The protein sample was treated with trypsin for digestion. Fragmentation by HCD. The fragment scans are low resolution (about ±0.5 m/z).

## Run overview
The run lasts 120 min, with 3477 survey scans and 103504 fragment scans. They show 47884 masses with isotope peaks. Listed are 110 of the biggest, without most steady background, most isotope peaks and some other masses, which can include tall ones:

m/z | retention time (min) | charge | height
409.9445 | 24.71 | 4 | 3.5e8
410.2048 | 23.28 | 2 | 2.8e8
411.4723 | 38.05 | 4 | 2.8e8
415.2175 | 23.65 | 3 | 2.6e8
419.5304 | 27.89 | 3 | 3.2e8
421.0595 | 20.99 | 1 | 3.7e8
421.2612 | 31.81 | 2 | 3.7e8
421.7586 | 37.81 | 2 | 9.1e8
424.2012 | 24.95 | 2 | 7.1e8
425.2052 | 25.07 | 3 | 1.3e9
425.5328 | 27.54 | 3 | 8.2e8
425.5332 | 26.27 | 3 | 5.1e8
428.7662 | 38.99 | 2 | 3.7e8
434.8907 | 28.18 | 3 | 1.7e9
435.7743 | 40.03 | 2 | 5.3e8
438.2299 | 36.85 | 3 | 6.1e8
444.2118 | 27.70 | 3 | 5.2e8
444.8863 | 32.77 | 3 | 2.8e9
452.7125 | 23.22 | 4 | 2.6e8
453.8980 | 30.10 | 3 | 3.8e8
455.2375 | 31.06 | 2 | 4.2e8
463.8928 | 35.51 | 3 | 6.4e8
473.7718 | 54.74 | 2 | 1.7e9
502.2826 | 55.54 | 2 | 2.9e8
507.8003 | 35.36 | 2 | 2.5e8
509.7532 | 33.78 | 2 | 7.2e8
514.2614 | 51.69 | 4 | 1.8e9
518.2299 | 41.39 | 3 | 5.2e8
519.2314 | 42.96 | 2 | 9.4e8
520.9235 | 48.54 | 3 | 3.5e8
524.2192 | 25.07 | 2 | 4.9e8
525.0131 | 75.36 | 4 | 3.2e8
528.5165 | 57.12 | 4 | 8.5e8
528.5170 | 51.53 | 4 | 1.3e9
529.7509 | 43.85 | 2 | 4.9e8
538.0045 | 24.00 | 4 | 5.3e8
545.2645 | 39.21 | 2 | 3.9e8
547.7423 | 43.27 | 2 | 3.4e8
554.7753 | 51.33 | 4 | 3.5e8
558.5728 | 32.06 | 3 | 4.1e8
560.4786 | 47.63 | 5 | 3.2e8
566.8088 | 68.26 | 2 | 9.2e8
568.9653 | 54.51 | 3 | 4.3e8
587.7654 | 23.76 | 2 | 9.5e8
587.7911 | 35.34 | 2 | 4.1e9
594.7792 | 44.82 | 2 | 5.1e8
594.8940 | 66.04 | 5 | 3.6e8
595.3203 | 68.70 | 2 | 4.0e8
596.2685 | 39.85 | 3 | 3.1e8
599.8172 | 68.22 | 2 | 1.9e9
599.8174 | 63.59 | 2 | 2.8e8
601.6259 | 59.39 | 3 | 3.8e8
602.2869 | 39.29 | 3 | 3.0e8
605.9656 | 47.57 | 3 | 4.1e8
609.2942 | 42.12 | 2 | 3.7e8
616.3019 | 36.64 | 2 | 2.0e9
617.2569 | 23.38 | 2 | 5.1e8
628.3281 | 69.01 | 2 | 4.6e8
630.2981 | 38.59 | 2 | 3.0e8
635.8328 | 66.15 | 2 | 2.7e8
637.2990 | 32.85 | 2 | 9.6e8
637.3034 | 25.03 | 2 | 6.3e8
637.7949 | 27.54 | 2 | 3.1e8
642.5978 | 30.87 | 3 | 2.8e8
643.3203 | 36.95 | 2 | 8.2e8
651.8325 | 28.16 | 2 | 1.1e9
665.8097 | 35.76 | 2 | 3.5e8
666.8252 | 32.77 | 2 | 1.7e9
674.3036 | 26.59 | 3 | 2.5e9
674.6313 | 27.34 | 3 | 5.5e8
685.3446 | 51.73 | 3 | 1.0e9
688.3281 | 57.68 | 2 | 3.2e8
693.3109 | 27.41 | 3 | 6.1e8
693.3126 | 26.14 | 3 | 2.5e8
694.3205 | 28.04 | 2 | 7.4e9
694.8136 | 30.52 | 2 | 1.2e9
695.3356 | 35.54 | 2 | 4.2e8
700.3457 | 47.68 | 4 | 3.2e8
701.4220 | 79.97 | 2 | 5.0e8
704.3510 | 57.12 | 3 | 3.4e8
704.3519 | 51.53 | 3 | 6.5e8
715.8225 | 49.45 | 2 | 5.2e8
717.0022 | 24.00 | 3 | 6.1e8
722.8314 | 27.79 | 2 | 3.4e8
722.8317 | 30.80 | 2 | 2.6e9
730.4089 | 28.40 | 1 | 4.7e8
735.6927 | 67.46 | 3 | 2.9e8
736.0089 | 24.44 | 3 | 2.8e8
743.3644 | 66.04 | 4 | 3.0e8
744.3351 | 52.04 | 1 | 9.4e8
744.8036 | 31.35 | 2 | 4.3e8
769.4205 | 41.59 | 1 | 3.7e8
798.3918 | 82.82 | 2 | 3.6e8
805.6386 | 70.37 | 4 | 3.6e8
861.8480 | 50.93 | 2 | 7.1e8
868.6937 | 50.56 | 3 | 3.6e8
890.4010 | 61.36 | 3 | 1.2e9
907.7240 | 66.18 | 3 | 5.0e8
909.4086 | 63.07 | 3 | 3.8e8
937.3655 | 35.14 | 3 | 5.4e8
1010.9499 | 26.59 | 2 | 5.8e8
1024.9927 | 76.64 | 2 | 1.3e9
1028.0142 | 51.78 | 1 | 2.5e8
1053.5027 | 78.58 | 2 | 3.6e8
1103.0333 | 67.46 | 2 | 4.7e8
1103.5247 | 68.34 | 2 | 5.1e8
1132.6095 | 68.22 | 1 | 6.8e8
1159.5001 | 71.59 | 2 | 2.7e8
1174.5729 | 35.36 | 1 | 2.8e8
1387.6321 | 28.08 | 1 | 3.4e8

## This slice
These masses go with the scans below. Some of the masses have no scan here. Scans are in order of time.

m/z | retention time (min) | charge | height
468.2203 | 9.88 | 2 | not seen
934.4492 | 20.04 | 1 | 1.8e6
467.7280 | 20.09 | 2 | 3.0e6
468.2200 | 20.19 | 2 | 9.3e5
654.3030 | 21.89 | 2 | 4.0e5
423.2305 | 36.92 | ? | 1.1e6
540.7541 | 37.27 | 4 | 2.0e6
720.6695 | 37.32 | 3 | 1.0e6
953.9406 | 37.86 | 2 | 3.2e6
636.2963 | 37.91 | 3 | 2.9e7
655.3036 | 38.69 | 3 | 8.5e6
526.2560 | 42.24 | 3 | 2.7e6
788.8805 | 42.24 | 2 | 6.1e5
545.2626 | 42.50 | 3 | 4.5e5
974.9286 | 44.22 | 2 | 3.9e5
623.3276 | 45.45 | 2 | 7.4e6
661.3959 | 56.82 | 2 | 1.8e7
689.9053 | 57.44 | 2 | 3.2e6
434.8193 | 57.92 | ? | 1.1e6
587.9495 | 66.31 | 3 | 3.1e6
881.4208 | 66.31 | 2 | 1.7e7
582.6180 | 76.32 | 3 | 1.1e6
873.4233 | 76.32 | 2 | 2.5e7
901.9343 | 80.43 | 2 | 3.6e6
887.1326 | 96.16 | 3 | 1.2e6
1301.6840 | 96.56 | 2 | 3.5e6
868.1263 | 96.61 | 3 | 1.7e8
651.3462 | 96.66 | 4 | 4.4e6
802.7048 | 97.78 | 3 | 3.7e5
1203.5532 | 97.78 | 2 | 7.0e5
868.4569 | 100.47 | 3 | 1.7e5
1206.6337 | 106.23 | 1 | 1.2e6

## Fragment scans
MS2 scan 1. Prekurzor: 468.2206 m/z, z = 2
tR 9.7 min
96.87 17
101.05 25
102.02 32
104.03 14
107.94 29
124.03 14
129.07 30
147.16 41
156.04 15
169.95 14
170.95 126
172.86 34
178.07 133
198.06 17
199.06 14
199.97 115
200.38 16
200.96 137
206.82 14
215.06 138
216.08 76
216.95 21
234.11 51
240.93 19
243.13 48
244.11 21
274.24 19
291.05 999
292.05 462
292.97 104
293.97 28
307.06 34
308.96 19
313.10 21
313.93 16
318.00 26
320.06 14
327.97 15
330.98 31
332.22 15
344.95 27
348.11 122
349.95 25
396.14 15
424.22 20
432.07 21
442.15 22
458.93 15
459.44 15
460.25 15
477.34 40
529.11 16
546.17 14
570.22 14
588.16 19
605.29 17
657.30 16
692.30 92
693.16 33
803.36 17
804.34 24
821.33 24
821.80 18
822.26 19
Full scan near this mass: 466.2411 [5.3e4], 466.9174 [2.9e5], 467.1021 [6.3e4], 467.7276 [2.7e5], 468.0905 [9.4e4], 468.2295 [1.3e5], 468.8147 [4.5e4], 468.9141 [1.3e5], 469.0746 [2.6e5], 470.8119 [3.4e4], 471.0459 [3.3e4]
Plausible peptides:
* IESQ[+0.9840]ENSK [long shot]
* IESQENSK as its M+1 isotope [long shot]
Either deamidation, or the instrument picked a heavier isotope.
Assigned peaks, taking the likeliest candidate: 147.16 = y1+, 234.11 = y2+, 348.11 = y3+, 477.34 = y4+, 243.13 = b2+, 129.07 = y1-H2O+, 804.34 = y7-H2O+, 442.15 = b4-NH3+, 215.06 = a2+

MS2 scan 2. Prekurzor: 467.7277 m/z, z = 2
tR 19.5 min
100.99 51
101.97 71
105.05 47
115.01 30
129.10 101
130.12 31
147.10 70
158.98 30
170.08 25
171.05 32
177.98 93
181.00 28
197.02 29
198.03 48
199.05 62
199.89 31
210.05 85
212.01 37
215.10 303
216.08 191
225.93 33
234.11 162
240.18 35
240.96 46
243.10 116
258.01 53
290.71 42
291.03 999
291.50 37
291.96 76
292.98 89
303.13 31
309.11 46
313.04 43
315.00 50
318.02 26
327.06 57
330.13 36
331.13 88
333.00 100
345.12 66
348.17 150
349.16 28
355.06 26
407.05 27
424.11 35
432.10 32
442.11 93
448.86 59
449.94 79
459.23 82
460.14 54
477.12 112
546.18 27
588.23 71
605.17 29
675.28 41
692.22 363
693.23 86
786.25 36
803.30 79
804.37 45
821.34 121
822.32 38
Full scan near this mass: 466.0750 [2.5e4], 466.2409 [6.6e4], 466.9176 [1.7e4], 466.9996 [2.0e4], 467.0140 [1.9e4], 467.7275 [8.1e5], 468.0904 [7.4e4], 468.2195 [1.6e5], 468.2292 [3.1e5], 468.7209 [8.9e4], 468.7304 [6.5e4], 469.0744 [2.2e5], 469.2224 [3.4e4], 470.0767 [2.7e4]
Plausible peptides:
* IESQENSK [near certain]
Assigned peaks: 147.10 = y1+, 234.11 = y2+, 348.17 = y3+, 477.12 = y4+, 605.17 = y5+, 303.13 = y5++, 692.22 = y6+, 821.34 = y7+, 243.10 = b2+, 129.10 = y1-H2O+, 331.13 = y3-NH3+, 588.23 = y5-NH3+, 675.28 = y6-NH3+, 803.30 = y7-H2O+, 215.10 = a2+, 693.23 = y6+ M+1, 822.32 = y7+ M+1

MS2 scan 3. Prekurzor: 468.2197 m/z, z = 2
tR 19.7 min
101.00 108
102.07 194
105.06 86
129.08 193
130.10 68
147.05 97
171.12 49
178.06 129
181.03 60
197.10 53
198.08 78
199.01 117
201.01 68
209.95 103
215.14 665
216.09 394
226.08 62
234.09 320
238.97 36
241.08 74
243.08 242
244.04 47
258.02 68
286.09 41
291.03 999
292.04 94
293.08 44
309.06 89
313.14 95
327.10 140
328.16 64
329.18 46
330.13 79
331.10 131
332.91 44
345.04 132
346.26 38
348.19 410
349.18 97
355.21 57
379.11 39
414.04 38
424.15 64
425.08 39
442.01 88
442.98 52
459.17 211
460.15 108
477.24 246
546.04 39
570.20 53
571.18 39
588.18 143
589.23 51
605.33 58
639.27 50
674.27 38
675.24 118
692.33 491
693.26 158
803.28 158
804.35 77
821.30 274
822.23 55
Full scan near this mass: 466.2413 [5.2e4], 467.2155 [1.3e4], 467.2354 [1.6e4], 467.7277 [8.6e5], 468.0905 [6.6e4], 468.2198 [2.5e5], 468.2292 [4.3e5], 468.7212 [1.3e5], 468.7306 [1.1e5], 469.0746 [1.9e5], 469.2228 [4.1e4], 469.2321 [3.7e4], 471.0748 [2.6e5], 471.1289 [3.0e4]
Plausible peptides:
* IESQENSK as its M+1 isotope [long shot]
* IESQ[+0.9840]ENSK [long shot]
Either deamidation, or the instrument picked a heavier isotope.
Assigned peaks, taking the likeliest candidate: 147.05 = y1+, 234.09 = y2+, 348.19 = y3+, 477.24 = y4+, 605.33 = y5+, 692.33 = y6+, 821.30 = y7+, 243.08 = b2+, 129.08 = y1-H2O+, 331.10 = y3-NH3+, 674.27 = y6-H2O+, 675.24 = y6-NH3+, 803.28 = y7-H2O+, 313.14 = b3-NH3+, 570.20 = b5-NH3+, 215.14 = a2+, 693.26 = y6+ M+1, 822.23 = y7+ M+1

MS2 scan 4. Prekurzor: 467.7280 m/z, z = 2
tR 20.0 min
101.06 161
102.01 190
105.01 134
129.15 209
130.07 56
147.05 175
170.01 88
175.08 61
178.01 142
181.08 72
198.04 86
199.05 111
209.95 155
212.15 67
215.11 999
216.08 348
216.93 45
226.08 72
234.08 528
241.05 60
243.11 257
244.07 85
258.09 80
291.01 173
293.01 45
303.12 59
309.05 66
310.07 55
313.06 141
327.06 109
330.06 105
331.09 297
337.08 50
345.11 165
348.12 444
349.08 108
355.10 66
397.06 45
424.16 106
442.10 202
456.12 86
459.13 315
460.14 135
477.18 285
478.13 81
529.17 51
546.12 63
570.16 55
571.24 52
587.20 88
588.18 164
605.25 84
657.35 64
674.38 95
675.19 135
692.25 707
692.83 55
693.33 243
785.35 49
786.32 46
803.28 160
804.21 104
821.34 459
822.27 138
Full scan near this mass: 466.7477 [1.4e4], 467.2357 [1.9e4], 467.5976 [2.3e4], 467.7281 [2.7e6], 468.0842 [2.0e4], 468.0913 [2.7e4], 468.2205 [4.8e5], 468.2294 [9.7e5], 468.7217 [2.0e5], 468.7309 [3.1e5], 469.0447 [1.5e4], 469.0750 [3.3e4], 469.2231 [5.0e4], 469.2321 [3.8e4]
Same precursor as scan 2. Shared peaks include that scan's y1+, y2+, y3+, y4+, y5+, y5++, y6+ and y7+.
Plausible peptides:
* IESQENSK [near certain]
Assigned peaks: 147.05 = y1+, 234.08 = y2+, 348.12 = y3+, 477.18 = y4+, 605.25 = y5+, 303.12 = y5++, 692.25 = y6+, 821.34 = y7+, 243.11 = b2+, 330.06 = b3+, 587.20 = b5+, 129.15 = y1-H2O+, 331.09 = y3-NH3+, 588.18 = y5-NH3+, 675.19 = y6-NH3+, 803.28 = y7-H2O+, 226.08 = b2-NH3+, 570.16 = b5-NH3+, 215.11 = a2+, 478.13 = y4+ M+1, 804.21 = y7-H2O+ M+1, 822.27 = y7+ M+1

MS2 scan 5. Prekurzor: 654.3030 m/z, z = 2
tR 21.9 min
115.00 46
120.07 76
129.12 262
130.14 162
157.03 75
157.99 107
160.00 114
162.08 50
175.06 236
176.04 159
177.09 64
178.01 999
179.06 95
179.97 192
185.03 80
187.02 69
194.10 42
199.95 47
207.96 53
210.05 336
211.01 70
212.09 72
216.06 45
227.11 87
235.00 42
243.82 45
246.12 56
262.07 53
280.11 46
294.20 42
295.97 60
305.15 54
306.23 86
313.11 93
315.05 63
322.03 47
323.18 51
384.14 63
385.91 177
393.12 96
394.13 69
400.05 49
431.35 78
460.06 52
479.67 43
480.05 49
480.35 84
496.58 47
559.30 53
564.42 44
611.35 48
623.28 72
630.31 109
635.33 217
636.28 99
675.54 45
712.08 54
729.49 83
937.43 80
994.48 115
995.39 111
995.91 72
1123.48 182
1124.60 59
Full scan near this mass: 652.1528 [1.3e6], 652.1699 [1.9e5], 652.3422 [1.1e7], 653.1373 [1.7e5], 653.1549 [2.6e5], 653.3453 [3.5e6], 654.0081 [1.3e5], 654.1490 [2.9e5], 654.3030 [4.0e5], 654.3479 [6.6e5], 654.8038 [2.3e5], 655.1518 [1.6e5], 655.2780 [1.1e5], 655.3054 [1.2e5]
Plausible peptides:
* SPEGGSYAGAQAGR [very likely]
Assigned peaks: 175.06 = y1+, 431.35 = y4+, 559.30 = y6+, 630.31 = y7+, 937.43 = y10+, 994.48 = y11+, 1123.48 = y12+, 185.03 = b2+, 157.99 = y1-NH3+, 1124.60 = y12+ M+1

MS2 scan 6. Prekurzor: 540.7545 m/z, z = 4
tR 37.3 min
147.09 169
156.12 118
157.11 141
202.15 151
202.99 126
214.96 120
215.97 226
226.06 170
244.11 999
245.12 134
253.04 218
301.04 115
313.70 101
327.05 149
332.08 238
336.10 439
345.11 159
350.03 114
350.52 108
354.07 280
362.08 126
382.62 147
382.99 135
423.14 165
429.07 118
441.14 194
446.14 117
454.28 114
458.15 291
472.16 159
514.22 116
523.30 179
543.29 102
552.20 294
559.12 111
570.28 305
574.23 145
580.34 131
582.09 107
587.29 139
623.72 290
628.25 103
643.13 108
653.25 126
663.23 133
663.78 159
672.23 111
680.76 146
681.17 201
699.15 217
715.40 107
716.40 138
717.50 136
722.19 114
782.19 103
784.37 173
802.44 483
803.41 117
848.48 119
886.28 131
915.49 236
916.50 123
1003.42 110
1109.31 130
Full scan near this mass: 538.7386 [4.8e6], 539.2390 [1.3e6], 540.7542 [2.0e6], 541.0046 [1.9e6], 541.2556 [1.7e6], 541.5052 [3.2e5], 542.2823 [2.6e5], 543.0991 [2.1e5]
Plausible peptides:
* TDHSEETNSDELSKELTPK [near certain]
Assigned peaks: 147.09 = y1+, 244.11 = y2+, 345.11 = y3+, 587.29 = y5+, 715.40 = y6+, 802.44 = y7+, 915.49 = y8+, 580.34 = y10++, 680.76 = y12++, 354.07 = b3+, 441.14 = b4+, 699.15 = b6+, 350.03 = b6++, 559.12 = b10++, 226.06 = y2-H2O+, 784.37 = y7-H2O+, 336.10 = b3-H2O+, 423.14 = b4-H2O+, 552.20 = b5-H2O+, 782.19 = b7-H2O+, 886.28 = a8+, 570.28 = b5+ or y5-NH3+, 623.72 = y11++ or b11++, 803.41 = y7+ M+1, 916.50 = y8+ M+1

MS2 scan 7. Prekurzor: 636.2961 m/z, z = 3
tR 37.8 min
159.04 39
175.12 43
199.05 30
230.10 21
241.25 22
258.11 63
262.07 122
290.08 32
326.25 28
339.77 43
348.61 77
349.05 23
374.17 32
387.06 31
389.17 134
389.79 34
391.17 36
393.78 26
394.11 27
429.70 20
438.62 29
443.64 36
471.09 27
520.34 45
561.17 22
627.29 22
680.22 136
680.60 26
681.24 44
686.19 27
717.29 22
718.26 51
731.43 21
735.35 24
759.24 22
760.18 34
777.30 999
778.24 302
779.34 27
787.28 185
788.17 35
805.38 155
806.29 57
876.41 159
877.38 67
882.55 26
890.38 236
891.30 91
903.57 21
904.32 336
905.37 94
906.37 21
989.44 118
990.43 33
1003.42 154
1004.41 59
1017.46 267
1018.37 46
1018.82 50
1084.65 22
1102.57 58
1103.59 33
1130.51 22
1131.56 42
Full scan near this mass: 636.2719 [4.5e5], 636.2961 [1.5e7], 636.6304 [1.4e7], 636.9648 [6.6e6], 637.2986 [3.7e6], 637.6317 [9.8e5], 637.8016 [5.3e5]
Plausible peptides:
* QRGESC[+57.0215]SVLLPC[+57.0215]EESR [near certain]
Assigned peaks: 175.12 = y1+, 262.07 = y2+, 391.17 = y3+, 520.34 = y4+, 680.22 = y5+, 777.30 = y6+, 389.17 = y6++, 890.38 = y7+, 1003.42 = y8+, 1102.57 = y9+, 718.26 = b6+, 805.38 = b7+, 904.32 = b8+, 1017.46 = b9+, 1130.51 = b10+, 374.17 = y3-NH3+, 787.28 = b7-H2O+, 876.41 = a8+, 989.44 = a9+, 778.24 = y6+ M+1, 788.17 = b7-H2O+ M+1, 806.29 = b7+ M+1, 891.30 = y7+ M+1, 905.37 = b8+ M+1, 1004.41 = y8+ M+1, 1018.37 = b9+ M+1, 1103.59 = y9+ M+1

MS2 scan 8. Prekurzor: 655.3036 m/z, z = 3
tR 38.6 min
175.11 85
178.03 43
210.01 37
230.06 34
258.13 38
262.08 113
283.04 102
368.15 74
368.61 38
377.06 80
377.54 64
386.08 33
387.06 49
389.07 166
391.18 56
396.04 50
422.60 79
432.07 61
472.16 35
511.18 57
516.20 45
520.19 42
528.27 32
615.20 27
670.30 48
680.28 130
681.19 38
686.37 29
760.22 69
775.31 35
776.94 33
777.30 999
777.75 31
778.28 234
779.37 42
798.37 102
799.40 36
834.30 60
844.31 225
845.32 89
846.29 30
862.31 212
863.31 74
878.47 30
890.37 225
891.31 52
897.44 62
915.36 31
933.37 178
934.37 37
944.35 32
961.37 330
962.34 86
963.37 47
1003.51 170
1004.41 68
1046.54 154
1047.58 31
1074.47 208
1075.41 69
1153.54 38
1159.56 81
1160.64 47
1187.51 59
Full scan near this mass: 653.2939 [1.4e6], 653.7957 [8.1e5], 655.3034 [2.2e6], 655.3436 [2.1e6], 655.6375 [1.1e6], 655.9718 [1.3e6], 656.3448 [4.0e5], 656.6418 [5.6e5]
Compared with scan 7, this peptide measures about 57.02 Da heavier. The peaks in common include that scan's y2+, y3+, y4+, y5+, y6+, y6++, y7+ and y8+. Moved by the same mass: scan 7's b6+ to 775.31, b7+ to 862.31, b8+ to 961.37, b9+ to 1074.47, b10+ to 1187.51.
Plausible peptides:
* [+57.0215]-QRGESC[+57.0215]SVLLPC[+57.0215]EESR [likely]
Assigned peaks: 175.11 = y1+, 262.08 = y2+, 391.18 = y3+, 520.19 = y4+, 680.28 = y5+, 777.30 = y6+, 389.07 = y6++, 890.37 = y7+, 1003.51 = y8+, 528.27 = b4+, 615.20 = b5+, 775.31 = b6+, 862.31 = b7+, 961.37 = b8+, 1074.47 = b9+, 1187.51 = b10+, 511.18 = b4-NH3+, 844.31 = b7-H2O+, 944.35 = b8-NH3+, 834.30 = a7+, 933.37 = a8+, 1159.56 = a10+, 681.19 = y5+ M+1, 863.31 = b7+ M+1, 891.31 = y7+ M+1, 962.34 = b8+ M+1, 1004.41 = y8+ M+1, 1075.41 = b9+ M+1

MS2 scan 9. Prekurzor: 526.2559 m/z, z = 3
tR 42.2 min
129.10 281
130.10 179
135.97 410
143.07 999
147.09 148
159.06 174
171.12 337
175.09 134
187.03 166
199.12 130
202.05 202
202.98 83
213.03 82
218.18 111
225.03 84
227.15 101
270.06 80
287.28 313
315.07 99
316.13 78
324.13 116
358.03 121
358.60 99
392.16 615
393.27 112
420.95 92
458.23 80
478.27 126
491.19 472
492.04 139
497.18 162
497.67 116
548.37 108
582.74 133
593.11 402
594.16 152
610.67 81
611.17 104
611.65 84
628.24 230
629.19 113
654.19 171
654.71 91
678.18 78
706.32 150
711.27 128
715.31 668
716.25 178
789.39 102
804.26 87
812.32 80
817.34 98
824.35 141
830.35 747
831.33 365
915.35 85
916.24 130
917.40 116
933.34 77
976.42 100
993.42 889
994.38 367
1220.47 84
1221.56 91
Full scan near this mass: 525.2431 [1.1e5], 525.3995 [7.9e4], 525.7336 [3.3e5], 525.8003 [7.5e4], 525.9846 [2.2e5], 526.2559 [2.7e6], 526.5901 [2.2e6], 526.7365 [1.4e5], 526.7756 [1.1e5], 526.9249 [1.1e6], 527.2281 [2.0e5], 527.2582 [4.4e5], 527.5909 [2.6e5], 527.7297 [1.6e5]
Plausible peptides:
* GLVSGGLYDSHVGC[+57.0215]R [near certain]
Assigned peaks: 175.09 = y1+, 392.16 = y3+, 491.19 = y4+, 628.24 = y5+, 715.31 = y6+, 830.35 = y7+, 993.42 = y8+, 497.18 = y8++, 582.74 = y10++, 1220.47 = y11+, 610.67 = y11++, 654.19 = y12++, 171.12 = b2+, 270.06 = b3+, 593.11 = b12++, 812.32 = y7-H2O+, 976.42 = y8-NH3+, 143.07 = a2+, 135.97 = imm. Y, 393.27 = y3+ M+1, 492.04 = y4+ M+1, 629.19 = y5+ M+1, 716.25 = y6+ M+1, 831.33 = y7+ M+1, 994.38 = y8+ M+1

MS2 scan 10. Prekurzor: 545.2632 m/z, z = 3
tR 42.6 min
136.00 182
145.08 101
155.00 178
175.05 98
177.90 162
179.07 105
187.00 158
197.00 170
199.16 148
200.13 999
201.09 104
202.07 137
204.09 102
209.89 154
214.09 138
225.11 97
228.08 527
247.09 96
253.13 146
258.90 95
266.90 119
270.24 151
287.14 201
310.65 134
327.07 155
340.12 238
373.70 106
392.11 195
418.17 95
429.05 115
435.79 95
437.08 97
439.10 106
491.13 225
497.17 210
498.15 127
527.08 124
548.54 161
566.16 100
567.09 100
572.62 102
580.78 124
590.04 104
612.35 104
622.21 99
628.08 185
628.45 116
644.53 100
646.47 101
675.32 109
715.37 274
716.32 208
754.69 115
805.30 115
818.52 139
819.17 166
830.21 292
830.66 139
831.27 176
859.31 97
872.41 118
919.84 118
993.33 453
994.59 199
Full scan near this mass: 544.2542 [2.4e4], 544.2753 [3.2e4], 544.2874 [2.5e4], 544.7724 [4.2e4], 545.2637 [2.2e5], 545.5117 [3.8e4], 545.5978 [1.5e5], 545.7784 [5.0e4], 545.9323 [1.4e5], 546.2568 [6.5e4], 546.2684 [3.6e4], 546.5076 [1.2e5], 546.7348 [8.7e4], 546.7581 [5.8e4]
Relative to scan 9, this peptide measures about 57.02 Da heavier. Recurring here: scan 9's y1+, y3+, y4+, y5+, y6+, y7+, y8+ and y8++. Shifted by that mass: that scan's b2+ to 228.08, b3+ to 327.07.
Plausible peptides:
* [+57.0215]-GLVSGGLYDSHVGC[+57.0215]R [likely]
Assigned peaks: 175.05 = y1+, 392.11 = y3+, 491.13 = y4+, 628.08 = y5+, 715.37 = y6+, 830.21 = y7+, 993.33 = y8+, 497.17 = y8++, 228.08 = b2+, 327.07 = b3+, 622.21 = b12++, 200.13 = a2+, 136.00 = imm. Y

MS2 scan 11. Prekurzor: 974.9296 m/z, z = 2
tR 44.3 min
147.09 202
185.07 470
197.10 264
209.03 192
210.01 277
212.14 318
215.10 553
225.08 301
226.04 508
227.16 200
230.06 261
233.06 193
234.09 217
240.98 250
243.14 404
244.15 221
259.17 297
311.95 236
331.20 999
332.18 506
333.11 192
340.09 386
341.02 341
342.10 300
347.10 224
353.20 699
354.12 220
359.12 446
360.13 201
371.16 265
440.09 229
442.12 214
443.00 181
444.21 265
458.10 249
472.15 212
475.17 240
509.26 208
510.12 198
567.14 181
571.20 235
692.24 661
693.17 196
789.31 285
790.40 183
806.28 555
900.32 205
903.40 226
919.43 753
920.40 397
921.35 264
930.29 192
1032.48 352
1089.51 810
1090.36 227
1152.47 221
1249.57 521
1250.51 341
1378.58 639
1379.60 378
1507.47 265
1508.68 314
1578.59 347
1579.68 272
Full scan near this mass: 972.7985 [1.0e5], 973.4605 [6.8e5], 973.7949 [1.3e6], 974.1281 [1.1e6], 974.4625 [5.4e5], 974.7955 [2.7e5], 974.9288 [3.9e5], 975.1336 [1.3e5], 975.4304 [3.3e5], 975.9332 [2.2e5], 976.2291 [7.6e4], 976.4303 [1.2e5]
Plausible peptides:
* ELQAEEC[+57.0215]GILNGC[+57.0215]ENGR [near certain]
Assigned peaks: 475.17 = y4+, 692.24 = y6+, 806.28 = y7+, 919.43 = y8+, 1032.48 = y9+, 1089.51 = y10+, 1249.57 = y11+, 1378.58 = y12+, 1578.59 = y14+, 243.14 = b2+, 371.16 = b3+, 442.12 = b4+, 571.20 = b5+, 458.10 = y4-NH3+, 789.31 = y7-NH3+, 225.08 = b2-H2O+, 353.20 = b3-H2O+, 900.32 = b8-NH3+, 215.10 = a2+, 693.17 = y6+ M+1, 790.40 = y7-NH3+ M+1, 920.40 = y8+ M+1, 1090.36 = y10+ M+1, 1250.51 = y11+ M+1, 1379.60 = y12+ M+1, 1579.68 = y14+ M+1

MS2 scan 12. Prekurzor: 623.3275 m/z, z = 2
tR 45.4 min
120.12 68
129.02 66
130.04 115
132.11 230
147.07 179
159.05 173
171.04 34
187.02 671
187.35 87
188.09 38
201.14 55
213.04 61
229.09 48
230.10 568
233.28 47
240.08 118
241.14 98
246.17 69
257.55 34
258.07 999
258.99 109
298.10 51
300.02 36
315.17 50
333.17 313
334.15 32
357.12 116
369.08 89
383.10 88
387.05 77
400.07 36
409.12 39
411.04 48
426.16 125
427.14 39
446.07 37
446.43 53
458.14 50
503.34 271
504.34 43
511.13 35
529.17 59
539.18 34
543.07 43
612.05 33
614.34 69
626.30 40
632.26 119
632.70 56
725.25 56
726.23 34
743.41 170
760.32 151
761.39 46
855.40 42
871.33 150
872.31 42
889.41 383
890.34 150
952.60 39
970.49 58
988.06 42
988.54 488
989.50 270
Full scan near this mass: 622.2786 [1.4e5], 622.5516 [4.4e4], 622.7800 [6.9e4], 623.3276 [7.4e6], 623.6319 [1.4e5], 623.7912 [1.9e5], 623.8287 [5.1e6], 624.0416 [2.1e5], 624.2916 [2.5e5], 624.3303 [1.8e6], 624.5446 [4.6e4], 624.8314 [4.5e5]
Plausible peptides:
* AWVEQEGISVK [near certain]
Assigned peaks: 147.07 = y1+, 246.17 = y2+, 333.17 = y3+, 503.34 = y5+, 632.26 = y6+, 760.32 = y7+, 889.41 = y8+, 988.54 = y9+, 258.07 = b2+, 357.12 = b3+, 129.02 = y1-H2O+, 130.04 = y1-NH3+, 229.09 = y2-NH3+, 315.17 = y3-H2O+, 871.33 = y8-H2O+, 970.49 = y9-H2O+, 240.08 = b2-H2O+, 725.25 = b6-H2O+, 230.10 = a2+, 458.14 = a4+, 743.41 = b6+ or y7-NH3+, 159.05 = imm. W, 504.34 = y5+ M+1, 761.39 = y7+ M+1, 890.34 = y8+ M+1, 989.50 = y9+ M+1

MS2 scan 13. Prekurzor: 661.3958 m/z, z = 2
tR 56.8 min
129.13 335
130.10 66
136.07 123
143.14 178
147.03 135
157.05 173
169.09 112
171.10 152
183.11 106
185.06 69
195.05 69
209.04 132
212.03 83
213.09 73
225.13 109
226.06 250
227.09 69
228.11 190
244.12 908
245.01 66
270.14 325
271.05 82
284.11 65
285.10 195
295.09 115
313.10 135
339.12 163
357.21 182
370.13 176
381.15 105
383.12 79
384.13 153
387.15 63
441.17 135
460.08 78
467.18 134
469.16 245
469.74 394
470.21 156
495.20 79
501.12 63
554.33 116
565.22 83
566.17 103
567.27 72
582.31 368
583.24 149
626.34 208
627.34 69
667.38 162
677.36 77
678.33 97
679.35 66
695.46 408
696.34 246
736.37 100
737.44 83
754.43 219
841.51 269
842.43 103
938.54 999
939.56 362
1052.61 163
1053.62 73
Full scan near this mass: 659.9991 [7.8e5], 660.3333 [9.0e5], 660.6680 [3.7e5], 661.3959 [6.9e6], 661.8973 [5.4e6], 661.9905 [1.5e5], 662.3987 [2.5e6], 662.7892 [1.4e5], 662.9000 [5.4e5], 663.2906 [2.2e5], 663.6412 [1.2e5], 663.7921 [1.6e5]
Plausible peptides:
* VGLNPSQGVLLPK [near certain]
Assigned peaks: 147.03 = y1+, 244.12 = y2+, 357.21 = y3+, 626.34 = y6+, 754.43 = y7+, 841.51 = y8+, 938.54 = y9+, 469.74 = y9++, 1052.61 = y10+, 157.05 = b2+, 270.14 = b3+, 384.13 = b4+, 226.06 = y2-H2O+, 339.12 = y3-H2O+, 678.33 = b7-H2O+, 736.37 = b8-NH3+, 129.13 = a2+, 627.34 = y6+ M+1, 842.43 = y8+ M+1, 939.56 = y9+ M+1, 1053.62 = y10+ M+1

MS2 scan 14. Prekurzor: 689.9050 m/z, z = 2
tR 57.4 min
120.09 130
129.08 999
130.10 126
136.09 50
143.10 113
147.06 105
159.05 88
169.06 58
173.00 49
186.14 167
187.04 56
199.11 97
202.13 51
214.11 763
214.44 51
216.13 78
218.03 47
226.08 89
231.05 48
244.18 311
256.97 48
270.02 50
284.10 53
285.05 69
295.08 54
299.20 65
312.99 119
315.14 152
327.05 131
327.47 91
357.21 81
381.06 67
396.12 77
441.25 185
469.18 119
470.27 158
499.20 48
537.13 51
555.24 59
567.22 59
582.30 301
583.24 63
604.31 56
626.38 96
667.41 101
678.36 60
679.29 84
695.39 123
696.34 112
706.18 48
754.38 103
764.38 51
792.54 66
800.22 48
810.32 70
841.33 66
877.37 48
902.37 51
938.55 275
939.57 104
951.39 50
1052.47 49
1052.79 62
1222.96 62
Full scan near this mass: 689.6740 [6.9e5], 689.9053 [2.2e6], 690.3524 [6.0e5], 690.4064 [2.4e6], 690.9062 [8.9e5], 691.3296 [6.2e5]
Against scan 13, this peptide measures about 57.02 Da heavier. Shared peaks include that scan's y1+, y2+, y3+, y6+, y7+, y9+ and y10+. Moved by the same mass: that scan's b2+ to 214.11, b3+ to 327.05, b4+ to 441.25.
Plausible peptides:
* [+57.0215]-VGLNPSQGVLLPK [very likely]
Assigned peaks: 147.06 = y1+, 244.18 = y2+, 357.21 = y3+, 470.27 = y4+, 626.38 = y6+, 754.38 = y7+, 938.55 = y9+, 1052.47 = y10+, 214.11 = b2+, 327.05 = b3+, 441.25 = b4+, 810.32 = b8+, 226.08 = y2-H2O+, 129.08 = a1+, 186.14 = a2+, 299.20 = a3+, 939.57 = y9+ M+1

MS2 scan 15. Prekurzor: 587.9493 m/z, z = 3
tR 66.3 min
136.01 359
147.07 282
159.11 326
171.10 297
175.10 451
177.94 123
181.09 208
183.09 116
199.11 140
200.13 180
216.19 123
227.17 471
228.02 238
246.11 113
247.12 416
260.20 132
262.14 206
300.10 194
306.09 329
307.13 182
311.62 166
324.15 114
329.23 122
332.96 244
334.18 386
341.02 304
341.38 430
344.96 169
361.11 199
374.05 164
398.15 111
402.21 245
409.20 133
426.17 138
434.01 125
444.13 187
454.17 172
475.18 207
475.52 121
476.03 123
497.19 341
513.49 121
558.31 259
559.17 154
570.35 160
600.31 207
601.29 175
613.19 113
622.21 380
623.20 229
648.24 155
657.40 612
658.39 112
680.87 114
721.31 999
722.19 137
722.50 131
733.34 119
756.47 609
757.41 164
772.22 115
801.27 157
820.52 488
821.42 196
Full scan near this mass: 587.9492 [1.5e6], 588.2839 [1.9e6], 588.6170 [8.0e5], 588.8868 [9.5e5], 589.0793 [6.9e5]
Plausible peptides:
* FWYC[+57.0215]DGIVVM[+15.9949]NTLK [near certain]
Assigned peaks: 147.07 = y1+, 260.20 = y2+, 361.11 = y3+, 475.18 = y4+, 622.21 = y5+, 721.31 = y6+, 820.52 = y7+, 334.18 = b2+, 497.19 = b3+, 657.40 = b4+, 772.22 = b5+, 306.09 = a2+, 136.01 = imm. Y, 159.11 = imm. W, 658.39 = b4+ M+1, 722.19 = y6+ M+1, 821.42 = y7+ M+1

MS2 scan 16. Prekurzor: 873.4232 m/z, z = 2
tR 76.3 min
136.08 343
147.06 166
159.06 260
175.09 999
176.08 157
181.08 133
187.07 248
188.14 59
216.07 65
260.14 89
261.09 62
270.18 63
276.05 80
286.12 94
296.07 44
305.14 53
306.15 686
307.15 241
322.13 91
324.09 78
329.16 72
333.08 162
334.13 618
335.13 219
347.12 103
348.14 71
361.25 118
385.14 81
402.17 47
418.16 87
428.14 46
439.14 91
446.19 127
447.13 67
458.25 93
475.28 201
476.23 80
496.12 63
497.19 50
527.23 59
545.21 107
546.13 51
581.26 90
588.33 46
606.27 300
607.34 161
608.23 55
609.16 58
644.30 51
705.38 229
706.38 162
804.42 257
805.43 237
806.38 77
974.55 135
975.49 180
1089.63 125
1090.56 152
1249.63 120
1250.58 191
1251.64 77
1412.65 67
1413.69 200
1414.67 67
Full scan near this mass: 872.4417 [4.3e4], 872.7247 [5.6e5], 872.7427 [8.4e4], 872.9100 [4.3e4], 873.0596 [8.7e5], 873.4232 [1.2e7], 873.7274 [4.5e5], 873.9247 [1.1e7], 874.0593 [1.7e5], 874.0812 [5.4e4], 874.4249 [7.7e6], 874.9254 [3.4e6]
Compared with scan 15, this peptide measures about 15.99 Da lighter. Shared peaks include that scan's b2+, b3+, y1+, y2+, y3+ and y4+. Moved by the same mass: that scan's y5+ to 606.27, y6+ to 705.38, y7+ to 804.42.
Plausible peptides:
* FWYC[+57.0215]DGIVVMNTLK [near certain]
Assigned peaks: 147.06 = y1+, 260.14 = y2+, 361.25 = y3+, 475.28 = y4+, 606.27 = y5+, 705.38 = y6+, 804.42 = y7+, 974.55 = y9+, 1089.63 = y10+, 545.21 = y10++, 1249.63 = y11+, 1412.65 = y12+, 334.13 = b2+, 497.19 = b3+, 458.25 = y4-NH3+, 588.33 = y5-H2O+, 306.15 = a2+, 136.08 = imm. Y, 159.06 = imm. W, 476.23 = y4+ M+1

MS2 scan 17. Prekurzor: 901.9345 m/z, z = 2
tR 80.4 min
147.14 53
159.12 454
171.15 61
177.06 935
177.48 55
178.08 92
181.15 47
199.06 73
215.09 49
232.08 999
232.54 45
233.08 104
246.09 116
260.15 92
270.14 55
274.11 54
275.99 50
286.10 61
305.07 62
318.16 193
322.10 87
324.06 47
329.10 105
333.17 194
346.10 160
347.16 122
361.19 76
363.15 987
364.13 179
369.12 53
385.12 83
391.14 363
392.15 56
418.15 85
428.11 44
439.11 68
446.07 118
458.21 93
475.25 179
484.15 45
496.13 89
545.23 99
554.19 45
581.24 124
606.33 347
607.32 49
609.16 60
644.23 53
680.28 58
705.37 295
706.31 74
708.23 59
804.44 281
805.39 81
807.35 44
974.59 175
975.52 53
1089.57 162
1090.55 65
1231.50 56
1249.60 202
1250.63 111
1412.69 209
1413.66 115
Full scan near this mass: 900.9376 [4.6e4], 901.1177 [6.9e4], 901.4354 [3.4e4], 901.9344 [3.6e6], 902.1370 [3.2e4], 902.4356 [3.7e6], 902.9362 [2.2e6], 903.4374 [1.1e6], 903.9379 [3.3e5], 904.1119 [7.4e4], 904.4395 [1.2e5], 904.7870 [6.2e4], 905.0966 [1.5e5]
Compared with scan 16, the neutral mass is about 57.02 Da heavier. Recurring here: that scan's y5+, y6+, y7+, y9+, y10+, y10++, y11+ and y12+. Moved by the same mass: that scan's b2+ to 391.14, b3+ to 554.19.
Plausible peptides:
* [+57.0215]-FWYC[+57.0215]DGIVVMNTLK [likely]
Assigned peaks: 147.14 = y1+, 260.15 = y2+, 361.19 = y3+, 475.25 = y4+, 606.33 = y5+, 705.37 = y6+, 804.44 = y7+, 974.59 = y9+, 1089.57 = y10+, 545.23 = y10++, 1249.60 = y11+, 1412.69 = y12+, 391.14 = b2+, 554.19 = b3+, 458.21 = y4-NH3+, 1231.50 = y11-H2O+, 177.06 = a1+, 363.15 = a2+, 159.12 = imm. W, 392.15 = b2+ M+1, 607.32 = y5+ M+1, 706.31 = y6+ M+1, 805.39 = y7+ M+1, 975.52 = y9+ M+1, 1090.55 = y10+ M+1, 1250.63 = y11+ M+1, 1413.66 = y12+ M+1

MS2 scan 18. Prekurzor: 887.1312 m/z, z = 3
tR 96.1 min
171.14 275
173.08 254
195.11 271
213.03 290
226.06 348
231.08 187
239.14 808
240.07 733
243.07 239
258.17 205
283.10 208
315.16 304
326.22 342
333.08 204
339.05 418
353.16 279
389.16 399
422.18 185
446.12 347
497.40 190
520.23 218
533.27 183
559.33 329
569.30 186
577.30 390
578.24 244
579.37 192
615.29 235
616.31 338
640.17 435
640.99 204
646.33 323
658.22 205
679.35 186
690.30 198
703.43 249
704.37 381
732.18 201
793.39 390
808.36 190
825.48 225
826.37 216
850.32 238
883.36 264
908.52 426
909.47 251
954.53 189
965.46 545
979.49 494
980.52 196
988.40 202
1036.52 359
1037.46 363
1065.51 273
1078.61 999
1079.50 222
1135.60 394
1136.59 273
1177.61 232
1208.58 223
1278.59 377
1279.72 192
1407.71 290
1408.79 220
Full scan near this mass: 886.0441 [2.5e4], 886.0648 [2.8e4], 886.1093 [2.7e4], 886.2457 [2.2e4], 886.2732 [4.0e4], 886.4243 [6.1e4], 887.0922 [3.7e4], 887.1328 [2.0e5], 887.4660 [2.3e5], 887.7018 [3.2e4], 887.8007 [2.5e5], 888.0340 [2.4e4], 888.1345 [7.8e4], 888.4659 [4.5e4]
Plausible peptides:
* QKPQITEEQLETVVADFSGLLE[+57.0215]K [long shot]
* QKPQITEEQLETVVAD[+57.0215]FSGLLEK [long shot]
* QKPQITEEQLE[+57.0215]TVVADFSGLLEK [long shot]
Localization is not certain.
Assigned peaks, taking the likeliest candidate: 333.08 = y2+, 446.12 = y3+, 559.33 = y4+, 616.31 = y5+, 703.43 = y6+, 850.32 = y7+, 965.46 = y8+, 1036.52 = y9+, 1135.60 = y10+, 825.48 = b7+, 954.53 = b8+, 979.49 = b17++, 315.16 = y2-H2O+, 239.14 = b2-H2O+, 577.30 = b5-H2O+, 679.35 = b6-NH3+, 808.36 = b7-NH3+, 1065.51 = b9-NH3+, 1177.61 = b10-H2O+, 1407.71 = b12-H2O+, 704.37 = b12-H2O++, 326.22 = a3+, 1136.59 = y10+ M+1, 1408.79 = b12-H2O+ M+1

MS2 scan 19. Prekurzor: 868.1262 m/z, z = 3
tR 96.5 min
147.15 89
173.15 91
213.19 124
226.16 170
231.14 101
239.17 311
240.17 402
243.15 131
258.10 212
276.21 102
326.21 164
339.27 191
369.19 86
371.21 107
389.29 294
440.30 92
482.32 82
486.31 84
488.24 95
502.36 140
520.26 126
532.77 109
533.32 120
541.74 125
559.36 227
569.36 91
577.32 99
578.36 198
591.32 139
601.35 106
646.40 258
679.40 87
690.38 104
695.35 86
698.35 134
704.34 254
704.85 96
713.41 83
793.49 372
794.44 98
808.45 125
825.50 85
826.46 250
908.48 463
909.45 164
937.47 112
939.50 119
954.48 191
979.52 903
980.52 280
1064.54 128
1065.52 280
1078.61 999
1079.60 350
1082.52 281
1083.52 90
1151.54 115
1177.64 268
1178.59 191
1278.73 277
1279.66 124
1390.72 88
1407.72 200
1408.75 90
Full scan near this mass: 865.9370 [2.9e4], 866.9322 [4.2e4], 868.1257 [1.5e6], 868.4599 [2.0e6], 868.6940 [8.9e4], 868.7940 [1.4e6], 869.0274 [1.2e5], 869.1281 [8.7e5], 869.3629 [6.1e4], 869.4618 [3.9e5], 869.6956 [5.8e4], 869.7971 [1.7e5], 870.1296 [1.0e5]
Plausible peptides:
* QKPQITEEQLETVVADFSGLLEK [near certain]
Assigned peaks: 147.15 = y1+, 276.21 = y2+, 389.29 = y3+, 502.36 = y4+, 559.36 = y5+, 646.40 = y6+, 793.49 = y7+, 908.48 = y8+, 979.52 = y9+, 1078.61 = y10+, 1278.73 = y12+, 1407.72 = y13+, 482.32 = b4+, 825.50 = b7+, 954.48 = b8+, 1082.52 = b9+, 541.74 = b9++, 713.41 = b12++, 371.21 = y3-H2O+, 1390.72 = y13-NH3+, 239.17 = b2-H2O+, 240.17 = b2-NH3+, 577.32 = b5-H2O+, 578.36 = b5-NH3+, 679.40 = b6-NH3+, 808.45 = b7-NH3+, 937.47 = b8-NH3+, 1064.54 = b9-H2O+, 1065.52 = b9-NH3+, 326.21 = a3+, 704.34 = y13++ or b12-H2O++, 1177.64 = y11+ or b10-H2O+, 794.44 = y7+ M+1, 909.45 = y8+ M+1, 980.52 = y9+ M+1, 1079.60 = y10+ M+1, 1083.52 = b9+ M+1, 1279.66 = y12+ M+1, 1408.75 = y13+ M+1

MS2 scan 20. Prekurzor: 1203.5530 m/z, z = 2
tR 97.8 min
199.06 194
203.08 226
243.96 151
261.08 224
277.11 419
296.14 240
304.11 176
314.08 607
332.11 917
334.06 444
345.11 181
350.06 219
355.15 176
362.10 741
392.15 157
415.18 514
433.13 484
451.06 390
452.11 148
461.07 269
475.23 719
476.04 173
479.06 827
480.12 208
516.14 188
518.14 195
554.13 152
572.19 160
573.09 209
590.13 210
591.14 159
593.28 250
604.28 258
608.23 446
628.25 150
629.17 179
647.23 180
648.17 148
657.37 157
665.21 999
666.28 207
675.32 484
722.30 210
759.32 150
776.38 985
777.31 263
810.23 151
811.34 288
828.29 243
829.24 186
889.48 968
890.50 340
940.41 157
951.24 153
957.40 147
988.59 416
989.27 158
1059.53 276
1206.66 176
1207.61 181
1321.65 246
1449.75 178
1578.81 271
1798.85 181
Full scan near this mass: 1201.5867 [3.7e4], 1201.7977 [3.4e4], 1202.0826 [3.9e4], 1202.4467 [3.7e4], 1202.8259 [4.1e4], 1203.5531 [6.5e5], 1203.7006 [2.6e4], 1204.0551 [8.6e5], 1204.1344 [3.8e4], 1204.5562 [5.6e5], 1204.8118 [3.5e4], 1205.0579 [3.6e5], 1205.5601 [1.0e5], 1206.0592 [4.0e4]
Plausible peptides:
* [+42.0106]-SSDFEGYEQDFAVLTAEITNK [near certain]
Assigned peaks: 261.08 = y2+, 362.10 = y3+, 475.23 = y4+, 604.28 = y5+, 675.32 = y6+, 776.38 = y7+, 889.48 = y8+, 988.59 = y9+, 1059.53 = y10+, 1206.66 = y11+, 1321.65 = y12+, 1449.75 = y13+, 1578.81 = y14+, 1798.85 = y16+, 332.11 = b3+, 479.06 = b4+, 608.23 = b5+, 665.21 = b6+, 828.29 = b7+, 957.40 = b8+, 345.11 = y3-NH3+, 657.37 = y6-H2O+, 759.32 = y7-NH3+, 199.06 = b2-H2O+, 314.08 = b3-H2O+, 461.07 = b4-H2O+, 590.13 = b5-H2O+, 647.23 = b6-H2O+, 810.23 = b7-H2O+, 304.11 = a3+, 451.06 = a4+, 476.04 = y4+ M+1, 480.12 = b4+ M+1, 666.28 = b6+ M+1, 777.31 = y7+ M+1, 890.50 = y8+ M+1

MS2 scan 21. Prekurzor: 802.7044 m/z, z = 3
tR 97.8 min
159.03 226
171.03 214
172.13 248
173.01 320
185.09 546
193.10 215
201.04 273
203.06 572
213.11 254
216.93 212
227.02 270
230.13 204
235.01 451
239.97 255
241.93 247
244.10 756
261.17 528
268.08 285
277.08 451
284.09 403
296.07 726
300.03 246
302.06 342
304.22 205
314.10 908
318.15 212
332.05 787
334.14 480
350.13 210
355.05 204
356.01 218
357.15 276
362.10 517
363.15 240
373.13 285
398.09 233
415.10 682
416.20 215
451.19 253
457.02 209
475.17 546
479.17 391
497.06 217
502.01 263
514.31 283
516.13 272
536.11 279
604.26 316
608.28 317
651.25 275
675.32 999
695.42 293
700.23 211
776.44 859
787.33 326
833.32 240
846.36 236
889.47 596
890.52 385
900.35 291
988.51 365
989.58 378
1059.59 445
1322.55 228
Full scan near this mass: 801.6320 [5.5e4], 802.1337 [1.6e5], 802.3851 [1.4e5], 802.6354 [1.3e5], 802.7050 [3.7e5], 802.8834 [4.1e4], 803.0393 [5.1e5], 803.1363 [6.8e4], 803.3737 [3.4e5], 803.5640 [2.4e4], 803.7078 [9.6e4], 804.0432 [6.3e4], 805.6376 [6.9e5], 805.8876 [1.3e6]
Same neutral mass as scan 20, at another charge and at about the same time. The peaks in common include that scan's y3+, y4+, y5+, y6+, y7+, y8+, y9+ and y10+.
Plausible peptides:
* [+42.0106]-SSDFEGYEQDFAVLTAEITNK [near certain]
Assigned peaks: 261.17 = y2+, 362.10 = y3+, 475.17 = y4+, 604.26 = y5+, 675.32 = y6+, 776.44 = y7+, 889.47 = y8+, 988.51 = y9+, 1059.59 = y10+, 900.35 = y16++, 216.93 = b2+, 332.05 = b3+, 479.17 = b4+, 608.28 = b5+, 314.10 = b3-H2O+, 451.19 = a4+, 890.52 = y8+ M+1

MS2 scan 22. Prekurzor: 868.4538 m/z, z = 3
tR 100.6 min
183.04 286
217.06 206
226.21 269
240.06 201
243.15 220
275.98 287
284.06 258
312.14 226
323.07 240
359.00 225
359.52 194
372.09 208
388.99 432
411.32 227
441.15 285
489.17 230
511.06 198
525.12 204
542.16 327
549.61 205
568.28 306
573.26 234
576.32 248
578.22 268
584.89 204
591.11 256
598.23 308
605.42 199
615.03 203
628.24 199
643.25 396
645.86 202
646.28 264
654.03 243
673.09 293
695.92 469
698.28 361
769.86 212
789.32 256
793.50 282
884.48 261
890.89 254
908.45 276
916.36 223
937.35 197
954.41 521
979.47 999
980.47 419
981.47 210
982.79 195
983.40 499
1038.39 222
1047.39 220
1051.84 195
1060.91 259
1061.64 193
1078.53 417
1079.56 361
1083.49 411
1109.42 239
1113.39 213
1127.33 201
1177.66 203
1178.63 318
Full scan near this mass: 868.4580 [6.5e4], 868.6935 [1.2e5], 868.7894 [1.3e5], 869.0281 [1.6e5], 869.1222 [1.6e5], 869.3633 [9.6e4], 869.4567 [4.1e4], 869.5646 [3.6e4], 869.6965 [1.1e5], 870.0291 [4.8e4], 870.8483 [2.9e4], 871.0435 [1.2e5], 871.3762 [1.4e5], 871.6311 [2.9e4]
Compared with scan 19, this peptide measures about 0.98 Da heavier. Shared peaks include scan 19's b9++, y2+, y3+, y6+, y7+, y8+, y9+ and y10+.
Plausible peptides:
* QKPQITEEQ[+0.9840]LETVVADFSGLLEK [toss-up]
* Q[+0.9840]KPQITEEQLETVVADFSGLLEK [long shot]
* QKPQ[+0.9840]ITEEQLETVVADFSGLLEK [long shot]
Localization is not certain.
Assigned peaks, taking the likeliest candidate: 275.98 = y2+, 388.99 = y3+, 646.28 = y6+, 793.50 = y7+, 908.45 = y8+, 979.47 = y9+, 1078.53 = y10+, 1177.66 = y11+, 1061.64 = y19++, 1083.49 = b9+, 542.16 = b9++, 240.06 = b2-NH3+, 1178.63 = b10-H2O+, 954.41 = b8+ or y17++, 980.47 = y9+ M+1, 1079.56 = y10+ M+1

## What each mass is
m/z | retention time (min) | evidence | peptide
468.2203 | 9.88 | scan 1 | IESQ[+0.9840]ENSK (only a guess)
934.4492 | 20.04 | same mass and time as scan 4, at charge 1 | IESQENSK
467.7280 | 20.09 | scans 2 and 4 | IESQENSK
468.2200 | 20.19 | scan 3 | IESQENSK as its M+1 isotope (only a guess)
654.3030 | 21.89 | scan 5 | SPEGGSYAGAQAGR
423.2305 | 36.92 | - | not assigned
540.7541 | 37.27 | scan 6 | TDHSEETNSDELSKELTPK
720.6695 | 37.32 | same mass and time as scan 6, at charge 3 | TDHSEETNSDELSKELTPK
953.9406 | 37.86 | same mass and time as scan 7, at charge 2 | QRGESC[+57.0215]SVLLPC[+57.0215]EESR
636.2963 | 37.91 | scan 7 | QRGESC[+57.0215]SVLLPC[+57.0215]EESR
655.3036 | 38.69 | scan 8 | [+57.0215]-QRGESC[+57.0215]SVLLPC[+57.0215]EESR (uncertain)
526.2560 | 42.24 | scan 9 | GLVSGGLYDSHVGC[+57.0215]R
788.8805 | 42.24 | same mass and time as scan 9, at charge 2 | GLVSGGLYDSHVGC[+57.0215]R
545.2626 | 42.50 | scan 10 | [+57.0215]-GLVSGGLYDSHVGC[+57.0215]R (uncertain)
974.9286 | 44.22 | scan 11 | ELQAEEC[+57.0215]GILNGC[+57.0215]ENGR
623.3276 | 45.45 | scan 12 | AWVEQEGISVK
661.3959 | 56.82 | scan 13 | VGLNPSQGVLLPK
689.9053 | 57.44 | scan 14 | [+57.0215]-VGLNPSQGVLLPK
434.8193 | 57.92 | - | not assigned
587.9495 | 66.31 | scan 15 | FWYC[+57.0215]DGIVVM[+15.9949]NTLK
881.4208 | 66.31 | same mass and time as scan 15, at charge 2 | FWYC[+57.0215]DGIVVM[+15.9949]NTLK
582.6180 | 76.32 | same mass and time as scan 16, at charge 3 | FWYC[+57.0215]DGIVVMNTLK
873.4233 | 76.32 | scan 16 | FWYC[+57.0215]DGIVVMNTLK
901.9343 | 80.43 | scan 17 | [+57.0215]-FWYC[+57.0215]DGIVVMNTLK (uncertain)
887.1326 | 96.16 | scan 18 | QKPQITEEQLETVVADFSGLLE[+57.0215]K (only a guess)
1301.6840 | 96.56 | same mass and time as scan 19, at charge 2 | QKPQITEEQLETVVADFSGLLEK
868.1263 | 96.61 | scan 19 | QKPQITEEQLETVVADFSGLLEK
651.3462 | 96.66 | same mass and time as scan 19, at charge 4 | QKPQITEEQLETVVADFSGLLEK
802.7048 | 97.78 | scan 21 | [+42.0106]-SSDFEGYEQDFAVLTAEITNK
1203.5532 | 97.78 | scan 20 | [+42.0106]-SSDFEGYEQDFAVLTAEITNK
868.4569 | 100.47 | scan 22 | QKPQITEEQ[+0.9840]LETVVADFSGLLEK (site uncertain)
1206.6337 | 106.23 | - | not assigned